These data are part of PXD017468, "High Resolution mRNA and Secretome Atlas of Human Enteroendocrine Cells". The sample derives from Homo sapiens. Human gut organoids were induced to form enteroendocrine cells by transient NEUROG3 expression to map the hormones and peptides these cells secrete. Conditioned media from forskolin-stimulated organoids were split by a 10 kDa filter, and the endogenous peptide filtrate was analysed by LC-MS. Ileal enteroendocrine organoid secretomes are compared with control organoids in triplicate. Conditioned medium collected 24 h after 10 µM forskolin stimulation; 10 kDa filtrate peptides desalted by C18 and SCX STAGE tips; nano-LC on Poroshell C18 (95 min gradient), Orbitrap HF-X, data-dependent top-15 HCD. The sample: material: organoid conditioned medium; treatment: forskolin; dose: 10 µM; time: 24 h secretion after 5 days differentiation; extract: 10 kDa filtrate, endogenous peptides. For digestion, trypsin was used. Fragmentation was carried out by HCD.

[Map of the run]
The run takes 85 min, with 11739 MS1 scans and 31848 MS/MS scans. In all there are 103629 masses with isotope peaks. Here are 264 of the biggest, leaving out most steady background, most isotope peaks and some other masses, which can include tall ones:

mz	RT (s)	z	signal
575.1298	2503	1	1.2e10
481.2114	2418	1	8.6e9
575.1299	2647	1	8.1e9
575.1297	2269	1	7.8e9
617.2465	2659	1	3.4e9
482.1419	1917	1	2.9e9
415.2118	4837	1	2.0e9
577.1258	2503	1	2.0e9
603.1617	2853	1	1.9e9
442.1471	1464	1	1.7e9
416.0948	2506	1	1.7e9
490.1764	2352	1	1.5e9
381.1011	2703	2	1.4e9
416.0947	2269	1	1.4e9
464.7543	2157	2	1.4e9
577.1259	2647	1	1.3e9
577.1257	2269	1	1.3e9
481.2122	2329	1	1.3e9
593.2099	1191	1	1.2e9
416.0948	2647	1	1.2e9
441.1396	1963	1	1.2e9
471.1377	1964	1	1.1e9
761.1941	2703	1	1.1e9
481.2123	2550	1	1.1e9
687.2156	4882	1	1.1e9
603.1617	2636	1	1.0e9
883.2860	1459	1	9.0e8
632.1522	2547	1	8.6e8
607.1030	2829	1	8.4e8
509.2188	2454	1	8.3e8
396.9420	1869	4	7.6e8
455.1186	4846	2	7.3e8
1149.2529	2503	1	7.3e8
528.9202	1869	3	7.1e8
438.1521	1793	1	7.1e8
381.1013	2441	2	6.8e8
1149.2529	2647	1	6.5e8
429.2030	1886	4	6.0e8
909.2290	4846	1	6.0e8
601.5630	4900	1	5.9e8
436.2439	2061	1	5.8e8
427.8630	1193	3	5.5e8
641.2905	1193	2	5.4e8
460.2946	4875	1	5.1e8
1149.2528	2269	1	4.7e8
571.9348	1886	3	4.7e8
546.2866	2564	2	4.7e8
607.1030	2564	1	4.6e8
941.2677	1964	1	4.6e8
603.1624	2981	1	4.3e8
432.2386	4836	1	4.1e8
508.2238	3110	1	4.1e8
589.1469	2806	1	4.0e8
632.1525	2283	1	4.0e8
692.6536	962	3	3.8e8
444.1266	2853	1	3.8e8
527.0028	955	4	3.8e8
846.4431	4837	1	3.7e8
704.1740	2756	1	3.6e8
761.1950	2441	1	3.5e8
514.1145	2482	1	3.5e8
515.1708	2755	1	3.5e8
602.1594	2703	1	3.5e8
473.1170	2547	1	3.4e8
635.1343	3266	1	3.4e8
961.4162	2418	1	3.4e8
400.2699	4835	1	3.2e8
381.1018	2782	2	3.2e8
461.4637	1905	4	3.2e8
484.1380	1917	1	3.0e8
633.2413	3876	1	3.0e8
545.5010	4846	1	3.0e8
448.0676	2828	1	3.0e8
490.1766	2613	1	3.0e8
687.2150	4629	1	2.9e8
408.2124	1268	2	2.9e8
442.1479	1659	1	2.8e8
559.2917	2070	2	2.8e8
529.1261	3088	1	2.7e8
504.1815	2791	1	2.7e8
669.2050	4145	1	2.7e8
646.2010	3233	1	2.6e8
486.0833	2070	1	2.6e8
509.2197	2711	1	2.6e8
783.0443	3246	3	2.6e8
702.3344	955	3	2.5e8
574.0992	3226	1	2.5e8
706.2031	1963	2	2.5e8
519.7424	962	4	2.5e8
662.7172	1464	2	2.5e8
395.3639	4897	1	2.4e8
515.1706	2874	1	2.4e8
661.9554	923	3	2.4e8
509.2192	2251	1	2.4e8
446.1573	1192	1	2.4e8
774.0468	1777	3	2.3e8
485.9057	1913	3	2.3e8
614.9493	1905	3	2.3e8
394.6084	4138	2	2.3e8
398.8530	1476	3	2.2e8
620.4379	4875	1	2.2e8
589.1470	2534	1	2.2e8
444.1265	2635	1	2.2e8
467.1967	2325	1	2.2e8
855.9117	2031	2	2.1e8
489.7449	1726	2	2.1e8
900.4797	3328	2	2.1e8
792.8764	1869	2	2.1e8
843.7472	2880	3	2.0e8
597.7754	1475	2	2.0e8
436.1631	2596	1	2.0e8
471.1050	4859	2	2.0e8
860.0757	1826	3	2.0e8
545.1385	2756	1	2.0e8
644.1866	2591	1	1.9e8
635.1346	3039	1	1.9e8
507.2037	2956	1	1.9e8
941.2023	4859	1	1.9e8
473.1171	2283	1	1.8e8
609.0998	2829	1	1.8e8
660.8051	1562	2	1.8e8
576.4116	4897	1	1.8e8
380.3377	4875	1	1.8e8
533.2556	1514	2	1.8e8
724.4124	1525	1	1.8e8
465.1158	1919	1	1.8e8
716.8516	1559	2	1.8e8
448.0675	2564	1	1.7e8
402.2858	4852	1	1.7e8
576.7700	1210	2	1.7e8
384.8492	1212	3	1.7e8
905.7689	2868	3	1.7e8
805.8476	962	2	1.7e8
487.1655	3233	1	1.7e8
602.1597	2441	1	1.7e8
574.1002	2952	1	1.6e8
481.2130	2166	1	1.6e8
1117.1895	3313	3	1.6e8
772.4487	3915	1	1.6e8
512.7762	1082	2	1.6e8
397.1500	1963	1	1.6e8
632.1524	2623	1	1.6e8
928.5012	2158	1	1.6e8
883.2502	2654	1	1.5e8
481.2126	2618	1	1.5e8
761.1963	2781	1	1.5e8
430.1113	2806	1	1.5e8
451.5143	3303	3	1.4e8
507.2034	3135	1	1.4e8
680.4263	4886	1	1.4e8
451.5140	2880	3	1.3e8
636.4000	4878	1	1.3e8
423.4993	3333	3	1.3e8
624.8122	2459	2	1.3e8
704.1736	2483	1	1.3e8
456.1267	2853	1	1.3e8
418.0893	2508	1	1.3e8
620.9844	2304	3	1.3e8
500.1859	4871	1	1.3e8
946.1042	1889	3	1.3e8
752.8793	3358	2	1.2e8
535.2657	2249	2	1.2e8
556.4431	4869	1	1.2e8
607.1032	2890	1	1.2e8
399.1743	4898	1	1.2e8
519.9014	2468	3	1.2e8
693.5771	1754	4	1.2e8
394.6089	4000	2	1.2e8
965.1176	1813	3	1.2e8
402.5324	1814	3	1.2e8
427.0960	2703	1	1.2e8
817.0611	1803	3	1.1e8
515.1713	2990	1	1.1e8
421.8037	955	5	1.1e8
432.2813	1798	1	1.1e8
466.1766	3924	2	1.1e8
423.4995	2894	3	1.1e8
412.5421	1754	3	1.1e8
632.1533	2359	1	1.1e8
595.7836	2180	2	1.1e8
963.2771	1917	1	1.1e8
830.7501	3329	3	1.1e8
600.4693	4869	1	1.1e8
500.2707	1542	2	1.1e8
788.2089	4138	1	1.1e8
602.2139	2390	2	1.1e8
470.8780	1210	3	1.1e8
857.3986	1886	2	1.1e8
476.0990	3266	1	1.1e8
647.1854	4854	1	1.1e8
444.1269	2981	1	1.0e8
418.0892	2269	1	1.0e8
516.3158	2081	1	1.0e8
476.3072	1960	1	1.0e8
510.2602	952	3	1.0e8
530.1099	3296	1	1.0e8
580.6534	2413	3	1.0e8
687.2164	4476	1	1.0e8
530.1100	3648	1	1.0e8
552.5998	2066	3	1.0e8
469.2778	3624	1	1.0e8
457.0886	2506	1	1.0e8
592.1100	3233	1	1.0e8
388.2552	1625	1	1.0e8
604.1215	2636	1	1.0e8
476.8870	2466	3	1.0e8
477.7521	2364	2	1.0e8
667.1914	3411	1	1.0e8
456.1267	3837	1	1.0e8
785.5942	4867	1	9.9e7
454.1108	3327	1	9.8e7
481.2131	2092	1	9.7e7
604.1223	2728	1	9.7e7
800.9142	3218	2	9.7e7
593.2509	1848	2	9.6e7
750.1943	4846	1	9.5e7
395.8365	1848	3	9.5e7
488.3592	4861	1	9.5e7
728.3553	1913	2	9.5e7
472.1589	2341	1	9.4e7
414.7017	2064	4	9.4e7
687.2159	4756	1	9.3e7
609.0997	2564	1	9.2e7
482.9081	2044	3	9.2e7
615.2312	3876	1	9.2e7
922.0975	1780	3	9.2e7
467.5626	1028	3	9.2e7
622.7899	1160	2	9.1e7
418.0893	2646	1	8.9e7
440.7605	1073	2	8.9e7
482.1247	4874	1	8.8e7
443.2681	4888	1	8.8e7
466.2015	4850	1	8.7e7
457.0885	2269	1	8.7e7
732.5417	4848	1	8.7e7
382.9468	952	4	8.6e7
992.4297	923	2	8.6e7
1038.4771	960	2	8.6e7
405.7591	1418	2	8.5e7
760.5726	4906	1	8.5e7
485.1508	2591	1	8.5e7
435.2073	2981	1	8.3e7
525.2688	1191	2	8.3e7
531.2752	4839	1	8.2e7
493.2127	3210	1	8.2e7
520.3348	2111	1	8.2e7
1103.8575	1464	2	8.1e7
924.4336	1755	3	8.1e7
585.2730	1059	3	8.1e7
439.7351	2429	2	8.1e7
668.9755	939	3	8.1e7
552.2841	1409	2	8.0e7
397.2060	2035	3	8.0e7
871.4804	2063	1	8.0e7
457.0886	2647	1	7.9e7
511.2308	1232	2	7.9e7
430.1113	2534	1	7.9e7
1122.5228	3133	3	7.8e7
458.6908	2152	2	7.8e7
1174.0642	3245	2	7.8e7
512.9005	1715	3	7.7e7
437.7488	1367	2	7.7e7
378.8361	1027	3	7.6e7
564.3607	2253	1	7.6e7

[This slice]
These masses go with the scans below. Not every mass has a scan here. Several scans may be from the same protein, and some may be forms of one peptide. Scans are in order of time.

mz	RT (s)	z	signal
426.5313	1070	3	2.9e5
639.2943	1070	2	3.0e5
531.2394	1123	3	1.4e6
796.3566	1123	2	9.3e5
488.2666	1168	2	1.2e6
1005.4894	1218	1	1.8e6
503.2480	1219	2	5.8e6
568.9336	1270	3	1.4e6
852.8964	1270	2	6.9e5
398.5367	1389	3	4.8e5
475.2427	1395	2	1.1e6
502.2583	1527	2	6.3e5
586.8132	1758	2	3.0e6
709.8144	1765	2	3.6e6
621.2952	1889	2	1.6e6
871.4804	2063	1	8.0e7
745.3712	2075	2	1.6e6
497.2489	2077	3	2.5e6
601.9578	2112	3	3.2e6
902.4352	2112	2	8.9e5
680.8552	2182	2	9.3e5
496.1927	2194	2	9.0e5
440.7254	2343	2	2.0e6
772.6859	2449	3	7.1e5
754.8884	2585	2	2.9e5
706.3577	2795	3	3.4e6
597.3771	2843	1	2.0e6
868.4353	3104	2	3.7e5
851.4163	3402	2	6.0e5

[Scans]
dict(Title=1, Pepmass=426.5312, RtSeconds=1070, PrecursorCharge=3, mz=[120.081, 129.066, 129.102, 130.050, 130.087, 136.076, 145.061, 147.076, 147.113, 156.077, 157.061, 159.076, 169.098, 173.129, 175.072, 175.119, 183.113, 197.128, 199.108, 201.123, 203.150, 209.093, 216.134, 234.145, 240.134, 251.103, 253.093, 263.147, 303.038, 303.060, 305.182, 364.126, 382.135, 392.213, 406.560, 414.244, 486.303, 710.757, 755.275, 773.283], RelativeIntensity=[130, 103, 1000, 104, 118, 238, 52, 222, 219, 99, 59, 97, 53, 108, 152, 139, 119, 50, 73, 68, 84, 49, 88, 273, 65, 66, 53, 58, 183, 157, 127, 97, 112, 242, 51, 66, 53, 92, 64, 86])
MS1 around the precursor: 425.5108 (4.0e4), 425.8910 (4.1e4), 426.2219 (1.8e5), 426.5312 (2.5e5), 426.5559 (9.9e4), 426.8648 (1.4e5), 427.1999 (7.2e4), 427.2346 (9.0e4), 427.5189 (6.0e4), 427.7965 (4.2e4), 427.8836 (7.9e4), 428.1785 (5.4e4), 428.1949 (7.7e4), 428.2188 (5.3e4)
Rank 1: EDHYNNLSASK
Probability correct: 99%
Competing matches: -
Interpreted peaks: y1-H2O 129.10; y2 234.15; y4 392.21; immonium Y 136.08; y1 147.11; y3 305.18; y1-NH3 130.09; b3 382.14; b3-H2O 364.13; y2-H2O 216.13; b6 773.28; b6-H2O 755.28

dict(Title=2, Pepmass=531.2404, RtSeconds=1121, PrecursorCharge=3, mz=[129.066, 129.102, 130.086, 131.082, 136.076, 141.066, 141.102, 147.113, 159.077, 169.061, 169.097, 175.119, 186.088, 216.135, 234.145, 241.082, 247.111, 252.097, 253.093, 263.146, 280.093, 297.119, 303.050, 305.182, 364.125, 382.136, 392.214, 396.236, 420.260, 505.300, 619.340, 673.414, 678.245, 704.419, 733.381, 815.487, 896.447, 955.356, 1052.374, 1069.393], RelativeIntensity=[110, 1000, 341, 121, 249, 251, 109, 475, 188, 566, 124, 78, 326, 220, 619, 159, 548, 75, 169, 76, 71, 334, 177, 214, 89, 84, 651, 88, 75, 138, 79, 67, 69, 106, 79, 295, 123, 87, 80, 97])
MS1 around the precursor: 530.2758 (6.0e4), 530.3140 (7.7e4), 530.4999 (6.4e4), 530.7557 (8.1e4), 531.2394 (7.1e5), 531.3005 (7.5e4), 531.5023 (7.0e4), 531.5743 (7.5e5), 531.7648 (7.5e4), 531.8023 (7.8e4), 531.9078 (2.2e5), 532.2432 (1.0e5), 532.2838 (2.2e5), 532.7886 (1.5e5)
Against scan 1, the neutral mass is about 314.13 Da heavier. Recurring here: that scan's y1, y2, y3 and y4.
Rank 1: EGQEDHYNNLSASK
Probability correct: 99%
Competing matches: -
Interpreted peaks: y1-H2O 129.10; y4 392.21; y2 234.15; b2-H2O 169.06; y1 147.11; y1-NH3 130.09; b3-H2O 297.12; int. GQ 186.09; immonium Y 136.08; y2-H2O 216.14; y3 305.18; a2 159.08; int. DH 253.09; y5 505.30; y8 896.45; b9-H2O 1069.39; int. EDH-H2O 364.13; b8-H2O 955.36; int. EDH 382.14; y7 733.38; y6 619.34; b6-H2O 678.25

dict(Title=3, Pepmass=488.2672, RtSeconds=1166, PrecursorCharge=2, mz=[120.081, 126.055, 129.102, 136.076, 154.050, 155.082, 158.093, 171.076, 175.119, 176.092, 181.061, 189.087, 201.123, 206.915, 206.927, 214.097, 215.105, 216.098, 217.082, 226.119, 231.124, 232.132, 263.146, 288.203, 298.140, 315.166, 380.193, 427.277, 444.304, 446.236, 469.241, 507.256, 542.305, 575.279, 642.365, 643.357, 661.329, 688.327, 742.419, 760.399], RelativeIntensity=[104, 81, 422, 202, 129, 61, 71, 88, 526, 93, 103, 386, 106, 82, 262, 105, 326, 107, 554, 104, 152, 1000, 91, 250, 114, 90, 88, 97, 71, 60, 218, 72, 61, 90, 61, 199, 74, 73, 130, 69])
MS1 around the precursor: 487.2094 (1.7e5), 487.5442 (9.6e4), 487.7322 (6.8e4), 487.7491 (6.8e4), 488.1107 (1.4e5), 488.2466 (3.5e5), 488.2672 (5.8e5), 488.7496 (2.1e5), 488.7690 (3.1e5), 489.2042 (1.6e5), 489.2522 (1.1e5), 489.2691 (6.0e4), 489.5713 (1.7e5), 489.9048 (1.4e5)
Rank 1: no reliable match

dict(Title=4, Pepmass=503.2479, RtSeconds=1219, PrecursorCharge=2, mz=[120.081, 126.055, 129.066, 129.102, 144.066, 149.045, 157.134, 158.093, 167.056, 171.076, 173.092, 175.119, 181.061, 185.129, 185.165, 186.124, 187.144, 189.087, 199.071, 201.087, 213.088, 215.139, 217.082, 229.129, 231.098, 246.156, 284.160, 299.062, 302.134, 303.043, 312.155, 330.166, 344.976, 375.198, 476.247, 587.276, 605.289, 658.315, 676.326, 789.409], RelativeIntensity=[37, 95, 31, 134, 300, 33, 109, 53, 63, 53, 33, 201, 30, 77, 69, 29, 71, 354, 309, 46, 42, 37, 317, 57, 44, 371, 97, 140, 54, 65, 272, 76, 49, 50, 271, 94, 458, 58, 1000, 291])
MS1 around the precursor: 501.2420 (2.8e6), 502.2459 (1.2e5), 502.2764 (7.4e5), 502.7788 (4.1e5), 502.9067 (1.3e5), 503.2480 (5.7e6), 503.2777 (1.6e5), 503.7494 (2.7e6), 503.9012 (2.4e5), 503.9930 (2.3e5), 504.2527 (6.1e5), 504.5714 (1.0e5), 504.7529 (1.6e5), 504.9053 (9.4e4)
Rank 1: DTLAETEAR
Probability correct: 99%
Competing matches: -
Interpreted peaks: y6 676.33; y5 605.29; y2 246.16; a2 189.09; b2 217.08; b2-H2O 199.07; y7 789.41; b3-H2O 312.16; y4 476.25; y1 175.12; int. LA-CO 157.13; y5-H2O 587.28; int. LA 185.13; b3 330.17; int. TL-CO 187.14; y6-H2O 658.32; y2-NH3 229.13; int. AET 302.13; y1-NH3 158.09; y3 375.20; int. AE 201.09; int. ET 231.10; int. ET-H2O 213.09; int. TL 215.14; int. AE-CO 173.09

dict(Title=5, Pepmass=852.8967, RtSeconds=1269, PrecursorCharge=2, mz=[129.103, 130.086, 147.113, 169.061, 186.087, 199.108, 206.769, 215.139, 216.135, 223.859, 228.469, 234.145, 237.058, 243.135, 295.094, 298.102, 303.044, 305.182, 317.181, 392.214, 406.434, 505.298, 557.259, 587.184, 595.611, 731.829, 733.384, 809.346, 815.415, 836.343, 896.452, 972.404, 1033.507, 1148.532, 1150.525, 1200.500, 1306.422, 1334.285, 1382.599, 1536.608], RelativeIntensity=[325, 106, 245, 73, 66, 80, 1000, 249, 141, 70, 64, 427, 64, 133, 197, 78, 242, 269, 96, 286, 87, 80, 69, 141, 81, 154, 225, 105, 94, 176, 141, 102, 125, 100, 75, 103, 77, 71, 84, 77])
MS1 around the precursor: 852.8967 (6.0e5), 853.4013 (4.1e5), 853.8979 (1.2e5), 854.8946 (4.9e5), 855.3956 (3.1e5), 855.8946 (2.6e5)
Against scan 2, this peptide measures about 113.08 Da heavier. Recurring here: scan 2's y1, y2, y3, y4, y5, y7 and y8.
Rank 1: LEGQEDHYNNLSASK
Probability correct: 99%
Competing matches: -
Interpreted peaks: y2 234.15; y1-H2O 129.10; y4 392.21; y3 305.18; a2 215.14; y1 147.11; y7 733.38; y13²⁺ 731.83; y8 896.45; y2-H2O 216.14; b2 243.14; y9 1033.51; y1-NH3 130.09; b7 809.35; b10 1200.50; b8 972.40; y10 1148.53; b12-H2O 1382.60; y5 505.30; b5 557.26; int. GQ 186.09

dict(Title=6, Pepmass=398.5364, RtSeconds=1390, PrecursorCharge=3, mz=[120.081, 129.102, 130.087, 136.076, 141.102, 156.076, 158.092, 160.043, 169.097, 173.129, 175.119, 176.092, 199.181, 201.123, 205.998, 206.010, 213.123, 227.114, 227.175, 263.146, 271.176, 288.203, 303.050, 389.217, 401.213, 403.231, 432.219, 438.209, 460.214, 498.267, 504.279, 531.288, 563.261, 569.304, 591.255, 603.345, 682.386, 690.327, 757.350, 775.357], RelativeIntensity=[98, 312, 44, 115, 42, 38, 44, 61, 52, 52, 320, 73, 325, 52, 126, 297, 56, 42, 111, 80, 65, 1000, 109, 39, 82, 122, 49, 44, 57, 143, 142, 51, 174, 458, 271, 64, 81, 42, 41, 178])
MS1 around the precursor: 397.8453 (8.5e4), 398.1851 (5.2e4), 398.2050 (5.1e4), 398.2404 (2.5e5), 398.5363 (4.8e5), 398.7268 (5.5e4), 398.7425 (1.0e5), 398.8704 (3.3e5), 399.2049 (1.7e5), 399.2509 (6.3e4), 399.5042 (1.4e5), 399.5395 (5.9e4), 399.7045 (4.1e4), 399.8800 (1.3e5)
Rank 1: MSRSEVTDLR
Probability correct: 99%
Competing matches: -
Interpreted peaks: y2 288.20; y1 175.12; b5 591.26; a5 563.26; y4 504.28; y3 403.23; y7-H2O²⁺ 401.21; y2-NH3 271.18; y5 603.35; int. SRSE 460.21; y1-NH3 158.09; b6 690.33

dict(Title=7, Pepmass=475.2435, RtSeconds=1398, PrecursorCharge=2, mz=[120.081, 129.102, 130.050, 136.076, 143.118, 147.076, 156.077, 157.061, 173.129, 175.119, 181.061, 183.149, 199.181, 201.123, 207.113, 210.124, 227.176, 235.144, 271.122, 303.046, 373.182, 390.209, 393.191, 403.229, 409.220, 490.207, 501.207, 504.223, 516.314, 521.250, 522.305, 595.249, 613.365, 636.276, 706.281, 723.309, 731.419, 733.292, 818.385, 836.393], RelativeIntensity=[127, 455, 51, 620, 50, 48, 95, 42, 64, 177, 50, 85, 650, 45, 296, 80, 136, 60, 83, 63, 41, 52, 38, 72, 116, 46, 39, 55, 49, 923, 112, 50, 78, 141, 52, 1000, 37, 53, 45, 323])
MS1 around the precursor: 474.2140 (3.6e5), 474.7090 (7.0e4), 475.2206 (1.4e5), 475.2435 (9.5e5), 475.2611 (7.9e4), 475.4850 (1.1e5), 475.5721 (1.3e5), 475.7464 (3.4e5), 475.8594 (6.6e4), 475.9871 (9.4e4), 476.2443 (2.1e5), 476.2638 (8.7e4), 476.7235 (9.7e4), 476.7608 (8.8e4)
Rank 1: ILSDMRSQ
Probability correct: 99%
Competing matches: -
Interpreted peaks: y6 723.31; y4 521.25; a2 199.18; y7 836.39; y5 636.28; b2 227.18; int. LS-CO 173.13; y4-NH3 504.22; y3 390.21; y6-NH3 706.28; y1-NH3 130.05; y1 147.08; int. SDMR 490.21; int. LS 201.12; y7-H2O 818.39; y3-NH3 373.18

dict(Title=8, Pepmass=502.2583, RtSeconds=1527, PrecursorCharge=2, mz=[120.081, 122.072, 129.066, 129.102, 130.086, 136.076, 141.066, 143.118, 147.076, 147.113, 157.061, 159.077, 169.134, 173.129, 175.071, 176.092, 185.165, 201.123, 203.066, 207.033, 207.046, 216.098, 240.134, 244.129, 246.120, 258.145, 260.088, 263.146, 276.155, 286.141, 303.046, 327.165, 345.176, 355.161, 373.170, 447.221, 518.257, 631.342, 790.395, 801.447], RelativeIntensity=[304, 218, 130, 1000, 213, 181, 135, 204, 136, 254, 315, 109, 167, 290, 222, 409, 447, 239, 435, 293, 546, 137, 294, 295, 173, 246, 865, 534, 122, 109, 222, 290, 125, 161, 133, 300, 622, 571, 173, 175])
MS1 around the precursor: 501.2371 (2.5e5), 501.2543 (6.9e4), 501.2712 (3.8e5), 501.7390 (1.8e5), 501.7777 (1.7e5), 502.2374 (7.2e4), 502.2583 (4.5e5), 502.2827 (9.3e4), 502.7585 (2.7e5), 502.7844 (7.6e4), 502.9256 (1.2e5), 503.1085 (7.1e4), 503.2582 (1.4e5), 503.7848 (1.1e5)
Rank 1: SDGLLAGNEK
Probability correct: 99%
Competing matches: -
Interpreted peaks: y1-H2O 129.10; b3 260.09; y5 518.26; y6 631.34; b2 203.07; y4 447.22; y1 147.11; y2-H2O 258.15; a2 175.07; y1-NH3 130.09; y8 801.45; b4-H2O 355.16; b4 373.17; a4 345.18; y2 276.16; int. DGL 286.14

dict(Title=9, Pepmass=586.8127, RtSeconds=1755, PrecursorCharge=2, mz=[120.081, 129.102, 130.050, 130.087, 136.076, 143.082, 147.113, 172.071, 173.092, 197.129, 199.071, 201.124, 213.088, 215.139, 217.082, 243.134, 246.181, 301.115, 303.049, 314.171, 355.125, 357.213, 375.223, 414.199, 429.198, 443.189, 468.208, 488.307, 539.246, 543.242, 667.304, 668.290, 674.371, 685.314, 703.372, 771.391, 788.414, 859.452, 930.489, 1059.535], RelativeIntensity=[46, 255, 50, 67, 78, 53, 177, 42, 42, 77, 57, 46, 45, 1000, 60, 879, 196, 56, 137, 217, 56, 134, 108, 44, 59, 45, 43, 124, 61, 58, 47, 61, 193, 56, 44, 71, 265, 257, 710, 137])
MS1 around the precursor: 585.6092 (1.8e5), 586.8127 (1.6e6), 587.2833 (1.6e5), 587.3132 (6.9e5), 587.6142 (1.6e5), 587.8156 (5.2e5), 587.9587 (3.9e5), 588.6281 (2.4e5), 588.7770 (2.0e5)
Rank 1: LEAANGELEVK
Probability correct: 99%
Competing matches: -
Interpreted peaks: a2 215.14; b2 243.13; y9 930.49; y7 788.41; y8 859.45; y1-H2O 129.10; b3 314.17; y2 246.18; y6 674.37; y1 147.11; y10 1059.54; y3-H2O 357.21; y4 488.31; y3 375.22; y7-NH3 771.39; y1-NH3 130.09; b7-NH3 668.29; b6-NH3 539.25; int. GELE 429.20; int. NGE 301.12; b7 685.31; int. AA 143.08; b7-H2O 667.30; int. NGEL 414.20; int. NG 172.07

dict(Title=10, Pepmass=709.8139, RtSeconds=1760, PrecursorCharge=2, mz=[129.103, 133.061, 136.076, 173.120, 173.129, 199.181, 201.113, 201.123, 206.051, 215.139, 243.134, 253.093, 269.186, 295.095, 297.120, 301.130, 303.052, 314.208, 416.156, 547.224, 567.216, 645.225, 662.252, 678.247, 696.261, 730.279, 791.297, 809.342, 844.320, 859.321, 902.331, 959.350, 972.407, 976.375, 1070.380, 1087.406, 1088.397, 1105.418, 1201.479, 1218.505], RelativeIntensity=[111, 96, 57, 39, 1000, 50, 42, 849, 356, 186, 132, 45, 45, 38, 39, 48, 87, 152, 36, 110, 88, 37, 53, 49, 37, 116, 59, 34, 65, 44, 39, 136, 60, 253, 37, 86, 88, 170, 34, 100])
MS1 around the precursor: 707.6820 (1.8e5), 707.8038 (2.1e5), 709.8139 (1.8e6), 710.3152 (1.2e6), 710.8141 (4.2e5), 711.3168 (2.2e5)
Rank 1: SLLEGQEDHYNN
Probability correct: 99%
Competing matches: -
Interpreted peaks: a2 173.13; b2 201.12; y8 976.38; int. LE-CO 215.14; y9 1105.42; b3 314.21; y8-NH3 959.35; int. LE 243.13; y4 547.22; y10 1218.51; y1 133.06; y9-NH3 1088.40; y9-H2O 1087.41; y6 791.30; immonium Y 136.08; y5 662.25; int. HY 301.13; int. DH 253.09; y7-NH3 902.33; y5-NH3 645.23; int. DHY 416.16; y10-NH3 1201.48

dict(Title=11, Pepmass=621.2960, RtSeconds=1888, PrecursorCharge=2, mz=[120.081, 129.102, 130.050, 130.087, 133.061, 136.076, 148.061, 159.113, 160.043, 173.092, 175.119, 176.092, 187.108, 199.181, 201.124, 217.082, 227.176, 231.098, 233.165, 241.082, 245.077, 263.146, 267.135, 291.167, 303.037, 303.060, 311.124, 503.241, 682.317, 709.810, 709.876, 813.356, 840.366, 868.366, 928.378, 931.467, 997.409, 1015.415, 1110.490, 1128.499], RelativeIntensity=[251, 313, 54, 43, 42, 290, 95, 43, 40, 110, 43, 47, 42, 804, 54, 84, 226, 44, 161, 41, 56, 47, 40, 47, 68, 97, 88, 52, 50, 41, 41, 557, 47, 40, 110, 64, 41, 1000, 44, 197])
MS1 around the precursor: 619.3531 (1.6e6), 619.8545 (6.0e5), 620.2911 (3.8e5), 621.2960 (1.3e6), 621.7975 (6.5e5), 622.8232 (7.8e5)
Compared with scan 7, this peptide measures about 292.11 Da heavier. The peaks in common include scan 7's b2. Moved by the same mass: that scan's y3 to 682.32 (y5 here), y4 to 813.36 (y6 here), y5 to 928.38 (y7 here), y6 to 1015.42 (y8 here), y7 to 1128.50 (y9 here).
Rank 1: ILSDMRSQYE
Probability correct: 99%
Competing matches: -
Interpreted peaks: y8 1015.42; a2 199.18; y6 813.36; immonium Y 136.08; b2 227.18; y9 1128.50; y7 928.38; y1 148.06; y2 311.12; b8 931.47; int. LS 201.12; y1-H2O 130.05; int. MRSQ 503.24; y5 682.32; y9-H2O 1110.49; y8-H2O 997.41

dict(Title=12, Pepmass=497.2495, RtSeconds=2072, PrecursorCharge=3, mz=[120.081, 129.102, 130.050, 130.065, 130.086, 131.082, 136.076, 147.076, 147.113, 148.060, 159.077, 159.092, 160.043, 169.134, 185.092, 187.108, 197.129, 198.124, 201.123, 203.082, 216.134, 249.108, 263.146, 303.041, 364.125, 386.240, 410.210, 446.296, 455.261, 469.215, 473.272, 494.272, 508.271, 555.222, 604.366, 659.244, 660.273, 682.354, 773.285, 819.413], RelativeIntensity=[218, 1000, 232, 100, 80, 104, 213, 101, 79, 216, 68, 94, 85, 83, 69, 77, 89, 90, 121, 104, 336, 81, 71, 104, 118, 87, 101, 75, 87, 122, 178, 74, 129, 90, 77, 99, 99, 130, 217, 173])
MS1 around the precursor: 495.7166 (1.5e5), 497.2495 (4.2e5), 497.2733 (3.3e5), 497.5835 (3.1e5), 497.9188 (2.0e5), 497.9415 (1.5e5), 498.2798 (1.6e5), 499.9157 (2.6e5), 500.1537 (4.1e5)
Relative to scan 1, this peptide measures about 212.15 Da heavier. The peaks in common include that scan's b6. Moved by the same mass: that scan's y2 to 446.30 (y4 here), y4 to 604.37 (y6 here).
Rank 1: EDHYNNLSASKVL
Probability correct: 90%
Competing matches: -
Interpreted peaks: b6 773.29; immonium Y 136.08; y9²⁺ 473.27; b3-H2O 364.13; b5 659.24; y6 604.37; y4 446.30

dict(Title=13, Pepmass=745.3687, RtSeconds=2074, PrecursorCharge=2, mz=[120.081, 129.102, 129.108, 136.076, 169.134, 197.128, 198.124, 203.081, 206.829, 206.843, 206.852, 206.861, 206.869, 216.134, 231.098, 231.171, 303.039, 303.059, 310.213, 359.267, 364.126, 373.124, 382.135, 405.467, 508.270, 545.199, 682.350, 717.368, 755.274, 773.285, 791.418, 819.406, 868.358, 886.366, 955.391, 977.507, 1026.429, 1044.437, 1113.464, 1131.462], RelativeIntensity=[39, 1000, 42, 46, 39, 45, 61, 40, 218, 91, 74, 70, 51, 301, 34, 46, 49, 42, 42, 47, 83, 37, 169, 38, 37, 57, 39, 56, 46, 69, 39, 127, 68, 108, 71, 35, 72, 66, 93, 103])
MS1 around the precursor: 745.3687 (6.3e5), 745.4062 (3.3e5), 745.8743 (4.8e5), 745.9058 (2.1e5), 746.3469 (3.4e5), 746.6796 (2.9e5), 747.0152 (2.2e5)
Against scan 1, the neutral mass is about 212.15 Da heavier. Shared peaks include that scan's b3 and b6. Moved by the same mass: scan 1's y1 to 359.27 (y3 here).
Rank 1: EDHYNNLSASKVL
Probability correct: 99%
Competing matches: -
Interpreted peaks: b3 382.14; b7 886.37; b10 1131.46; b10-H2O 1113.46; b3-H2O 364.13; b9-H2O 1026.43; b8-H2O 955.39; b6 773.29; b7-H2O 868.36; b9 1044.44; b4 545.20; y3 359.27; b6-H2O 755.27; immonium Y 136.08; y2 231.17

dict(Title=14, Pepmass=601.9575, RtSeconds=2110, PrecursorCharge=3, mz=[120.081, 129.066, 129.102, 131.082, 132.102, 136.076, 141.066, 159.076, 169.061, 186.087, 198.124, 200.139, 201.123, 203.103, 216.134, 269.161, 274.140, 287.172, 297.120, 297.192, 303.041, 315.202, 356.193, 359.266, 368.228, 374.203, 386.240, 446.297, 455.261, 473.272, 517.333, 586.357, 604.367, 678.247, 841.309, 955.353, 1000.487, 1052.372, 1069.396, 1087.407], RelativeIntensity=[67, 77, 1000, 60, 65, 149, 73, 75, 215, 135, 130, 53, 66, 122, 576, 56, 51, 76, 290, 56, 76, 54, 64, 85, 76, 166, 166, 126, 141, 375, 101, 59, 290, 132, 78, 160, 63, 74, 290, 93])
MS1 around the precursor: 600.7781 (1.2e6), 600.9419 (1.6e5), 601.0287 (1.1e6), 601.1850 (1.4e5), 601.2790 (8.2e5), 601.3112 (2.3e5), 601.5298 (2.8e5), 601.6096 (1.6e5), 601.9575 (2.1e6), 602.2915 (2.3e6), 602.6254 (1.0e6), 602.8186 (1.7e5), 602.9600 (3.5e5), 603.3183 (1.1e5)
Relative to scan 2, this peptide measures about 212.15 Da heavier. Moved by the same mass: that scan's y1 to 359.27 (y3 here), y2 to 446.30 (y4 here), y3 to 517.33 (y5 here), y4 to 604.37 (y6 here).
Rank 1: EGQEDHYNNLSASKVL
Probability correct: 90%
Competing matches: -
Interpreted peaks: int. SK 216.13; y9²⁺ 473.27; y6 604.37; b3-H2O 297.12; b9-H2O 1069.40; b2-H2O 169.06; int. SASK 374.20; int. ASKV 386.24; b8-H2O 955.35; immonium Y 136.08; int. GQ 186.09; b6-H2O 678.25; int. SK-H2O 198.12; y4 446.30; y5 517.33; b9 1087.41; y3 359.27; b7-H2O 841.31; int. ASK 287.17; a2 159.08; int. LS 201.12; y1 132.10; y6-H2O 586.36; int. ASK-H2O 269.16; int. SKV-H2O 297.19; int. SKV 315.20

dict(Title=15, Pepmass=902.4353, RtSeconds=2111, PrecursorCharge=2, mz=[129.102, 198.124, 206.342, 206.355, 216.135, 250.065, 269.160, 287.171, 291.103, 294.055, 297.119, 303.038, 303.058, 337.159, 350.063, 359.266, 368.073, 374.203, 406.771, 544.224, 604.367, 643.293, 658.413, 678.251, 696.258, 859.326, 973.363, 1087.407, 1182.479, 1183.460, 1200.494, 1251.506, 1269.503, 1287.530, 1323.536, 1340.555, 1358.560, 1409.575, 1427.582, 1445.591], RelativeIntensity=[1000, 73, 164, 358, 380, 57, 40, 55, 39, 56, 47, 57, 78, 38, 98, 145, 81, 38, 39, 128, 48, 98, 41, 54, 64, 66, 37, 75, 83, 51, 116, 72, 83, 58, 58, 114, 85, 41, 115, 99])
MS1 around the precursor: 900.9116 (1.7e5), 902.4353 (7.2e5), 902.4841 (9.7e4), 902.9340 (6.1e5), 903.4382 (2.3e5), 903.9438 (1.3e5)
Same neutral mass as scan 14, at another charge and at about the same time. Recurring here: that scan's b9, y3 and y6.
Rank 1: EGQEDHYNNLSASKVL
Probability correct: 99%
Competing matches: -
Interpreted peaks: y3 359.27; b10 1200.49; b13-H2O 1427.58; b12-H2O 1340.56; b13 1445.59; b12 1358.56; b10-H2O 1182.48; b11-H2O 1269.50; b9 1087.41; b7 859.33; b6 696.26; b11 1287.53; int. ASK 287.17; b6-H2O 678.25; b10-NH3 1183.46; y6 604.37; b3-H2O 297.12; int. ASK-H2O 269.16; int. SASK 374.20; b8 973.36

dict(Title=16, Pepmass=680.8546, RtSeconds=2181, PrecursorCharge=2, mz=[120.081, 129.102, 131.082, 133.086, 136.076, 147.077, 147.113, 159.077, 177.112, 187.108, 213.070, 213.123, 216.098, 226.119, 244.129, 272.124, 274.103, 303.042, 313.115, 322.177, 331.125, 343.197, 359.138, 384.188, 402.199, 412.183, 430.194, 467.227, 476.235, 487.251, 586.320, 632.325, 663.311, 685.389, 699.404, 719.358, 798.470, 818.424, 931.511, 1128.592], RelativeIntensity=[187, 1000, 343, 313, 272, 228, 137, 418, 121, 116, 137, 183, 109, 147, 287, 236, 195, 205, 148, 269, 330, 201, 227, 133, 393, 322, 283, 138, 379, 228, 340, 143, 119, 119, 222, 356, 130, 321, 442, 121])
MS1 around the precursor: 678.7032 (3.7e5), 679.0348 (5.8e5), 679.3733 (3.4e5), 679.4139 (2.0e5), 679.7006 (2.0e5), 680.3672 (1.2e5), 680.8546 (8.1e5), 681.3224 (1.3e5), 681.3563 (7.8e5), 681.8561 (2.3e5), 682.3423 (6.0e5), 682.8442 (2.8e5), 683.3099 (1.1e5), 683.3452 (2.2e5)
Rank 1: SADGVIVSGVKDVD
Probability correct: 99%
Competing matches: -
Interpreted peaks: y9 931.51; b2 159.08; a5 402.20; y4 476.24; y7 719.36; a2 131.08; b4 331.13; b5-H2O 412.18; y8 818.42; int. VSG 244.13; b5 430.19; int. DGV 272.12; int. VKD 343.20; b3 274.10; b4-H2O 313.12; int. VSG-H2O 226.12; y6 632.33; b12 1128.59

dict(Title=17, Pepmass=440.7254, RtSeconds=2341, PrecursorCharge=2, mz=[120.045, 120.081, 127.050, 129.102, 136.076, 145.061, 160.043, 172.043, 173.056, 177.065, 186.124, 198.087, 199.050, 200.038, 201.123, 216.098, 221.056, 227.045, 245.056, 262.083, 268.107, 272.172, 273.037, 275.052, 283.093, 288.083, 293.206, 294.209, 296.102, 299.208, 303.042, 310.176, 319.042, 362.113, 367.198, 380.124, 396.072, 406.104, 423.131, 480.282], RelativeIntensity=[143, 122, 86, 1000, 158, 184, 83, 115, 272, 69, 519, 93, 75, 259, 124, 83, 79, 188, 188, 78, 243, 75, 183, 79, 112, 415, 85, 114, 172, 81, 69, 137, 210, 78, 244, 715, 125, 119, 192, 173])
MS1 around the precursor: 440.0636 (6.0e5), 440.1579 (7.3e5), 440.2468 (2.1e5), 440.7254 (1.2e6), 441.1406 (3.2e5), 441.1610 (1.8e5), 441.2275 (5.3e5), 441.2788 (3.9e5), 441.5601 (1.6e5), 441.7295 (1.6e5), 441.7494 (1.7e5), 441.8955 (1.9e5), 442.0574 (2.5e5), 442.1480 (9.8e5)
Rank 1: DGDILGKY
Probability correct: 98%
Competing matches: -
Interpreted peaks: b3 288.08; b2 173.06; y3 367.20; a2 145.06; y4 480.28; immonium Y 136.08; y2 310.18; int. LGK 299.21

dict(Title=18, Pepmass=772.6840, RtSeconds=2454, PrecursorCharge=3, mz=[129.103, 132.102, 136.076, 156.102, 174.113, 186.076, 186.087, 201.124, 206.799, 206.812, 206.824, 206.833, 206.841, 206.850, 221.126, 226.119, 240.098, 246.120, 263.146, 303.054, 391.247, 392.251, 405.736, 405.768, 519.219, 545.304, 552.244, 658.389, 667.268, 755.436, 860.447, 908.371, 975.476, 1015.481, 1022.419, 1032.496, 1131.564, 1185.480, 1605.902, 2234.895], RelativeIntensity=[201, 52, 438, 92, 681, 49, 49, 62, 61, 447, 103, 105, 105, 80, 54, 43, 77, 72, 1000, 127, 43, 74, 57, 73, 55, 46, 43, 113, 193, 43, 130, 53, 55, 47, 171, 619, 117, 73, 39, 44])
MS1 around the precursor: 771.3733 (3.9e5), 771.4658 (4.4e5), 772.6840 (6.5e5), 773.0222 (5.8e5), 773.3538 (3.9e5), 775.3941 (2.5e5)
Rank 1: DEHGIDPSGNYVGDSDLQLER
Probability correct: 99%
Competing matches: -
Interpreted peaks: y9 1032.50; immonium Y 136.08; b6 667.27; b10 1022.42; y7 860.45; y10 1131.56; y5 658.39; b11 1185.48; int. PSGNY 519.22; y8 975.48; b9 908.37; y4 545.30; b5 552.24

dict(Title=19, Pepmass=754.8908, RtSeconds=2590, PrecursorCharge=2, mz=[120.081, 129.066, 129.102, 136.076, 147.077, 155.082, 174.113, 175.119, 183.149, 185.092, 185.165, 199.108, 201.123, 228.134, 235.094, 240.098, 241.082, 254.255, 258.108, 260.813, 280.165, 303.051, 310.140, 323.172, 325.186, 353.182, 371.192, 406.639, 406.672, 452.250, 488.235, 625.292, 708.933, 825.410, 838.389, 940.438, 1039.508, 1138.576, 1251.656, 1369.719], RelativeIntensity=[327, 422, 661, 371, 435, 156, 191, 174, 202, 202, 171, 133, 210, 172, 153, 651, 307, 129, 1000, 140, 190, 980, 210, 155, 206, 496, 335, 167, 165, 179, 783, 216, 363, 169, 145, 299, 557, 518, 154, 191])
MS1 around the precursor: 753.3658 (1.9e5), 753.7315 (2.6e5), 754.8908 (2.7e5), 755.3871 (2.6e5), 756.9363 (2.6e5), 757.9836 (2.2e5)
Rank 1: EQIVVDLSHPGVSE
Probability correct: 90%
Competing matches: -
Interpreted peaks: b2 258.11; y5 488.24; b2-H2O 240.10; y10 1039.51; y11 1138.58; b3-H2O 353.18; b3 371.19; b2-NH3 241.08; y9 940.44; y6 625.29; int. LS 201.12; b4-H2O 452.25; y8 825.41; int. PG 155.08; y12 1251.66; y2 235.09

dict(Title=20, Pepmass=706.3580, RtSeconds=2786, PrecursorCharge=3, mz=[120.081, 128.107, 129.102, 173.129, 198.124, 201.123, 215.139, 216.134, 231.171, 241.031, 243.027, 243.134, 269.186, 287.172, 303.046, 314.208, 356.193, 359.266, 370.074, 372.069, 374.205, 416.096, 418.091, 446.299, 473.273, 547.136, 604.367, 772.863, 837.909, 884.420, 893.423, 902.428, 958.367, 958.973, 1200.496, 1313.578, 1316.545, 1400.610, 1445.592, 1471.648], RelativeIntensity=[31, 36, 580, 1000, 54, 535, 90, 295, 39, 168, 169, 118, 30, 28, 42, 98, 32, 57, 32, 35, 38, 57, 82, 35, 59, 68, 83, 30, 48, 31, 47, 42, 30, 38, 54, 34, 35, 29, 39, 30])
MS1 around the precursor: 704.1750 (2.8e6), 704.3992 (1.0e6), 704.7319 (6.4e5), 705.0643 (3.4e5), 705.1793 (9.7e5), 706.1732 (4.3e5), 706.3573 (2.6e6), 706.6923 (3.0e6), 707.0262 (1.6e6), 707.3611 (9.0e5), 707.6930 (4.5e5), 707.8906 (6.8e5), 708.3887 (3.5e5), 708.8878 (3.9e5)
Relative to scan 15, this peptide measures about 313.20 Da heavier. Recurring here: that scan's y3 and y6. Shifted by that mass: that scan's b9 to 1400.61 (b12 here).
Rank 1: SLLEGQEDHYNNLSASKVL
Probability correct: 99%
Competing matches: -
Interpreted peaks: a2 173.13; b2 201.12; int. SK 216.13; int. LE 243.13; b3 314.21; y4-NH3²⁺ 215.14; y6 604.37; y9²⁺ 473.27; y3 359.27; int. SK-H2O 198.12; y15²⁺ 837.91; y16-H2O²⁺ 893.42; y16²⁺ 902.43; y2 231.17; y17²⁺ 958.97; int. SASK 374.21; y4 446.30; b12 1400.61; int. ASK 287.17

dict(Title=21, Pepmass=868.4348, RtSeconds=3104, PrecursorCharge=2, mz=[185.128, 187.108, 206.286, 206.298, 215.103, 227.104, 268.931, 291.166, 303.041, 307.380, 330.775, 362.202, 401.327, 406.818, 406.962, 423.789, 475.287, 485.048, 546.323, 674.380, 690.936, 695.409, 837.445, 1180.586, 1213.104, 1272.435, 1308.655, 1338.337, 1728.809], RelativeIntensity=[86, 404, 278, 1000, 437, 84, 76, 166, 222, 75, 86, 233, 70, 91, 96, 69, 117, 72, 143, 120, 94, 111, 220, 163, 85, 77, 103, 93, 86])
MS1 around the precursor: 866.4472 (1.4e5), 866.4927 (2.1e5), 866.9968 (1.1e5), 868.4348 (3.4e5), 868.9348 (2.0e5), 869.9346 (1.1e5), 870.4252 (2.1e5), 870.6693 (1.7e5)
Rank 1: DVVNQDDLYQALASGK
Probability correct: 99%
Competing matches: -
Interpreted peaks: b2 215.10; a2 187.11; y4 362.20; y8 837.45; y3 291.17; y11 1180.59; y6 546.32; y7 674.38; y5 475.29; int. AL 185.13

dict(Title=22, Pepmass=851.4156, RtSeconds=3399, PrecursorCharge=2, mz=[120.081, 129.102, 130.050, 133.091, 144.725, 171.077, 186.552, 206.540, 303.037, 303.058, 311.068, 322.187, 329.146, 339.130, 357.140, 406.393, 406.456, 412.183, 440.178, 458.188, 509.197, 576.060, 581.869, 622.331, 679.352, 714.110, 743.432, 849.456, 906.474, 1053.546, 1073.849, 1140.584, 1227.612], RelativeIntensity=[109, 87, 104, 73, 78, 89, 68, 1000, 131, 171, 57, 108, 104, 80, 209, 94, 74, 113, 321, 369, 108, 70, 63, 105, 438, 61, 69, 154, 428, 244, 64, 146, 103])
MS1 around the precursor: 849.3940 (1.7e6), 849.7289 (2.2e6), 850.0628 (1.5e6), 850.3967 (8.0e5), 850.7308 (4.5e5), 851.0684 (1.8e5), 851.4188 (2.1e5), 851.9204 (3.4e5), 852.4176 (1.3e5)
Rank 1: QSSATSSFGGLGGGSVRF
Probability correct: 90%
Competing matches: -
Interpreted peaks: y7 679.35; y10 906.47; b5-NH3 458.19; y11 1053.55; b4-NH3 357.14; y9 849.46; y12 1140.58; immonium F 120.08; y2 322.19; y6 622.33; y13 1227.61

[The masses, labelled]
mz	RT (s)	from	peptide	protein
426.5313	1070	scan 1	EDHYNNLSASK	KRT19 (or a close relative)
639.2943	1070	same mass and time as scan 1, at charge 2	EDHYNNLSASK	KRT19 (or a close relative)
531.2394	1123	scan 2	EGQEDHYNNLSASK	KRT19 (or a close relative)
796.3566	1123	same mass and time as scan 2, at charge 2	EGQEDHYNNLSASK	KRT19 (or a close relative)
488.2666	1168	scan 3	no label	-
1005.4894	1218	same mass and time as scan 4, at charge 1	DTLAETEAR	KRT19 (or a close relative)
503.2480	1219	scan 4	DTLAETEAR	KRT19 (or a close relative)
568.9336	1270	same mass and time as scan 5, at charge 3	LEGQEDHYNNLSASK	KRT19 (or a close relative)
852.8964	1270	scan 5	LEGQEDHYNNLSASK	KRT19 (or a close relative)
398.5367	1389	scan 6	MSRSEVTDLR	KRT19 (or a close relative)
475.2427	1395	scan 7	ILSDMRSQ	KRT19 (or a close relative)
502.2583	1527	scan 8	SDGLLAGNEK	KRT19 (or a close relative)
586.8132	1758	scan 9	LEAANGELEVK	KRT19 (or a close relative)
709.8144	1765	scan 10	SLLEGQEDHYNN	KRT19 (or a close relative)
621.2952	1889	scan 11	ILSDMRSQYE	KRT19 (or a close relative)
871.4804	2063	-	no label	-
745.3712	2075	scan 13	EDHYNNLSASKVL	KRT19 (or a close relative)
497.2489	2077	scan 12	EDHYNNLSASKVL	KRT19 (or a close relative)
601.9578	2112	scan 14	EGQEDHYNNLSASKVL	KRT19 (or a close relative)
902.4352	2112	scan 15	EGQEDHYNNLSASKVL	KRT19 (or a close relative)
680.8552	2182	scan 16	SADGVIVSGVKDVD	SNX6
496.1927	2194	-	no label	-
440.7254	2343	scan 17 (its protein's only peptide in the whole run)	DGDILGKY	HSPE1 (rests on one peptide)
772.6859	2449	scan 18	DEHGIDPSGNYVGDSDLQLER	TUBB3
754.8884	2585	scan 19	EQIVVDLSHPGVSE	UGDH
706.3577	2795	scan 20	SLLEGQEDHYNNLSASKVL	KRT19 (or a close relative)
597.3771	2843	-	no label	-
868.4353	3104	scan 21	DVVNQDDLYQALASGK	GRHPR
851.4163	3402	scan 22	QSSATSSFGGLGGGSVRF	KRT19 (or a close relative)

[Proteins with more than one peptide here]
- Scans 1, 2, 4, 5, 6, 7, 8, 9, 10, 11, 12, 13, 14, 15, 20 and 22: 14 peptides of Keratin, type I cytoskeletal 19 (KRT19, P08727). These scans cover residues 8-25, 72-81, 101-111, 248-257, 291-300, 322-330 and 382-400 of its 400 residues.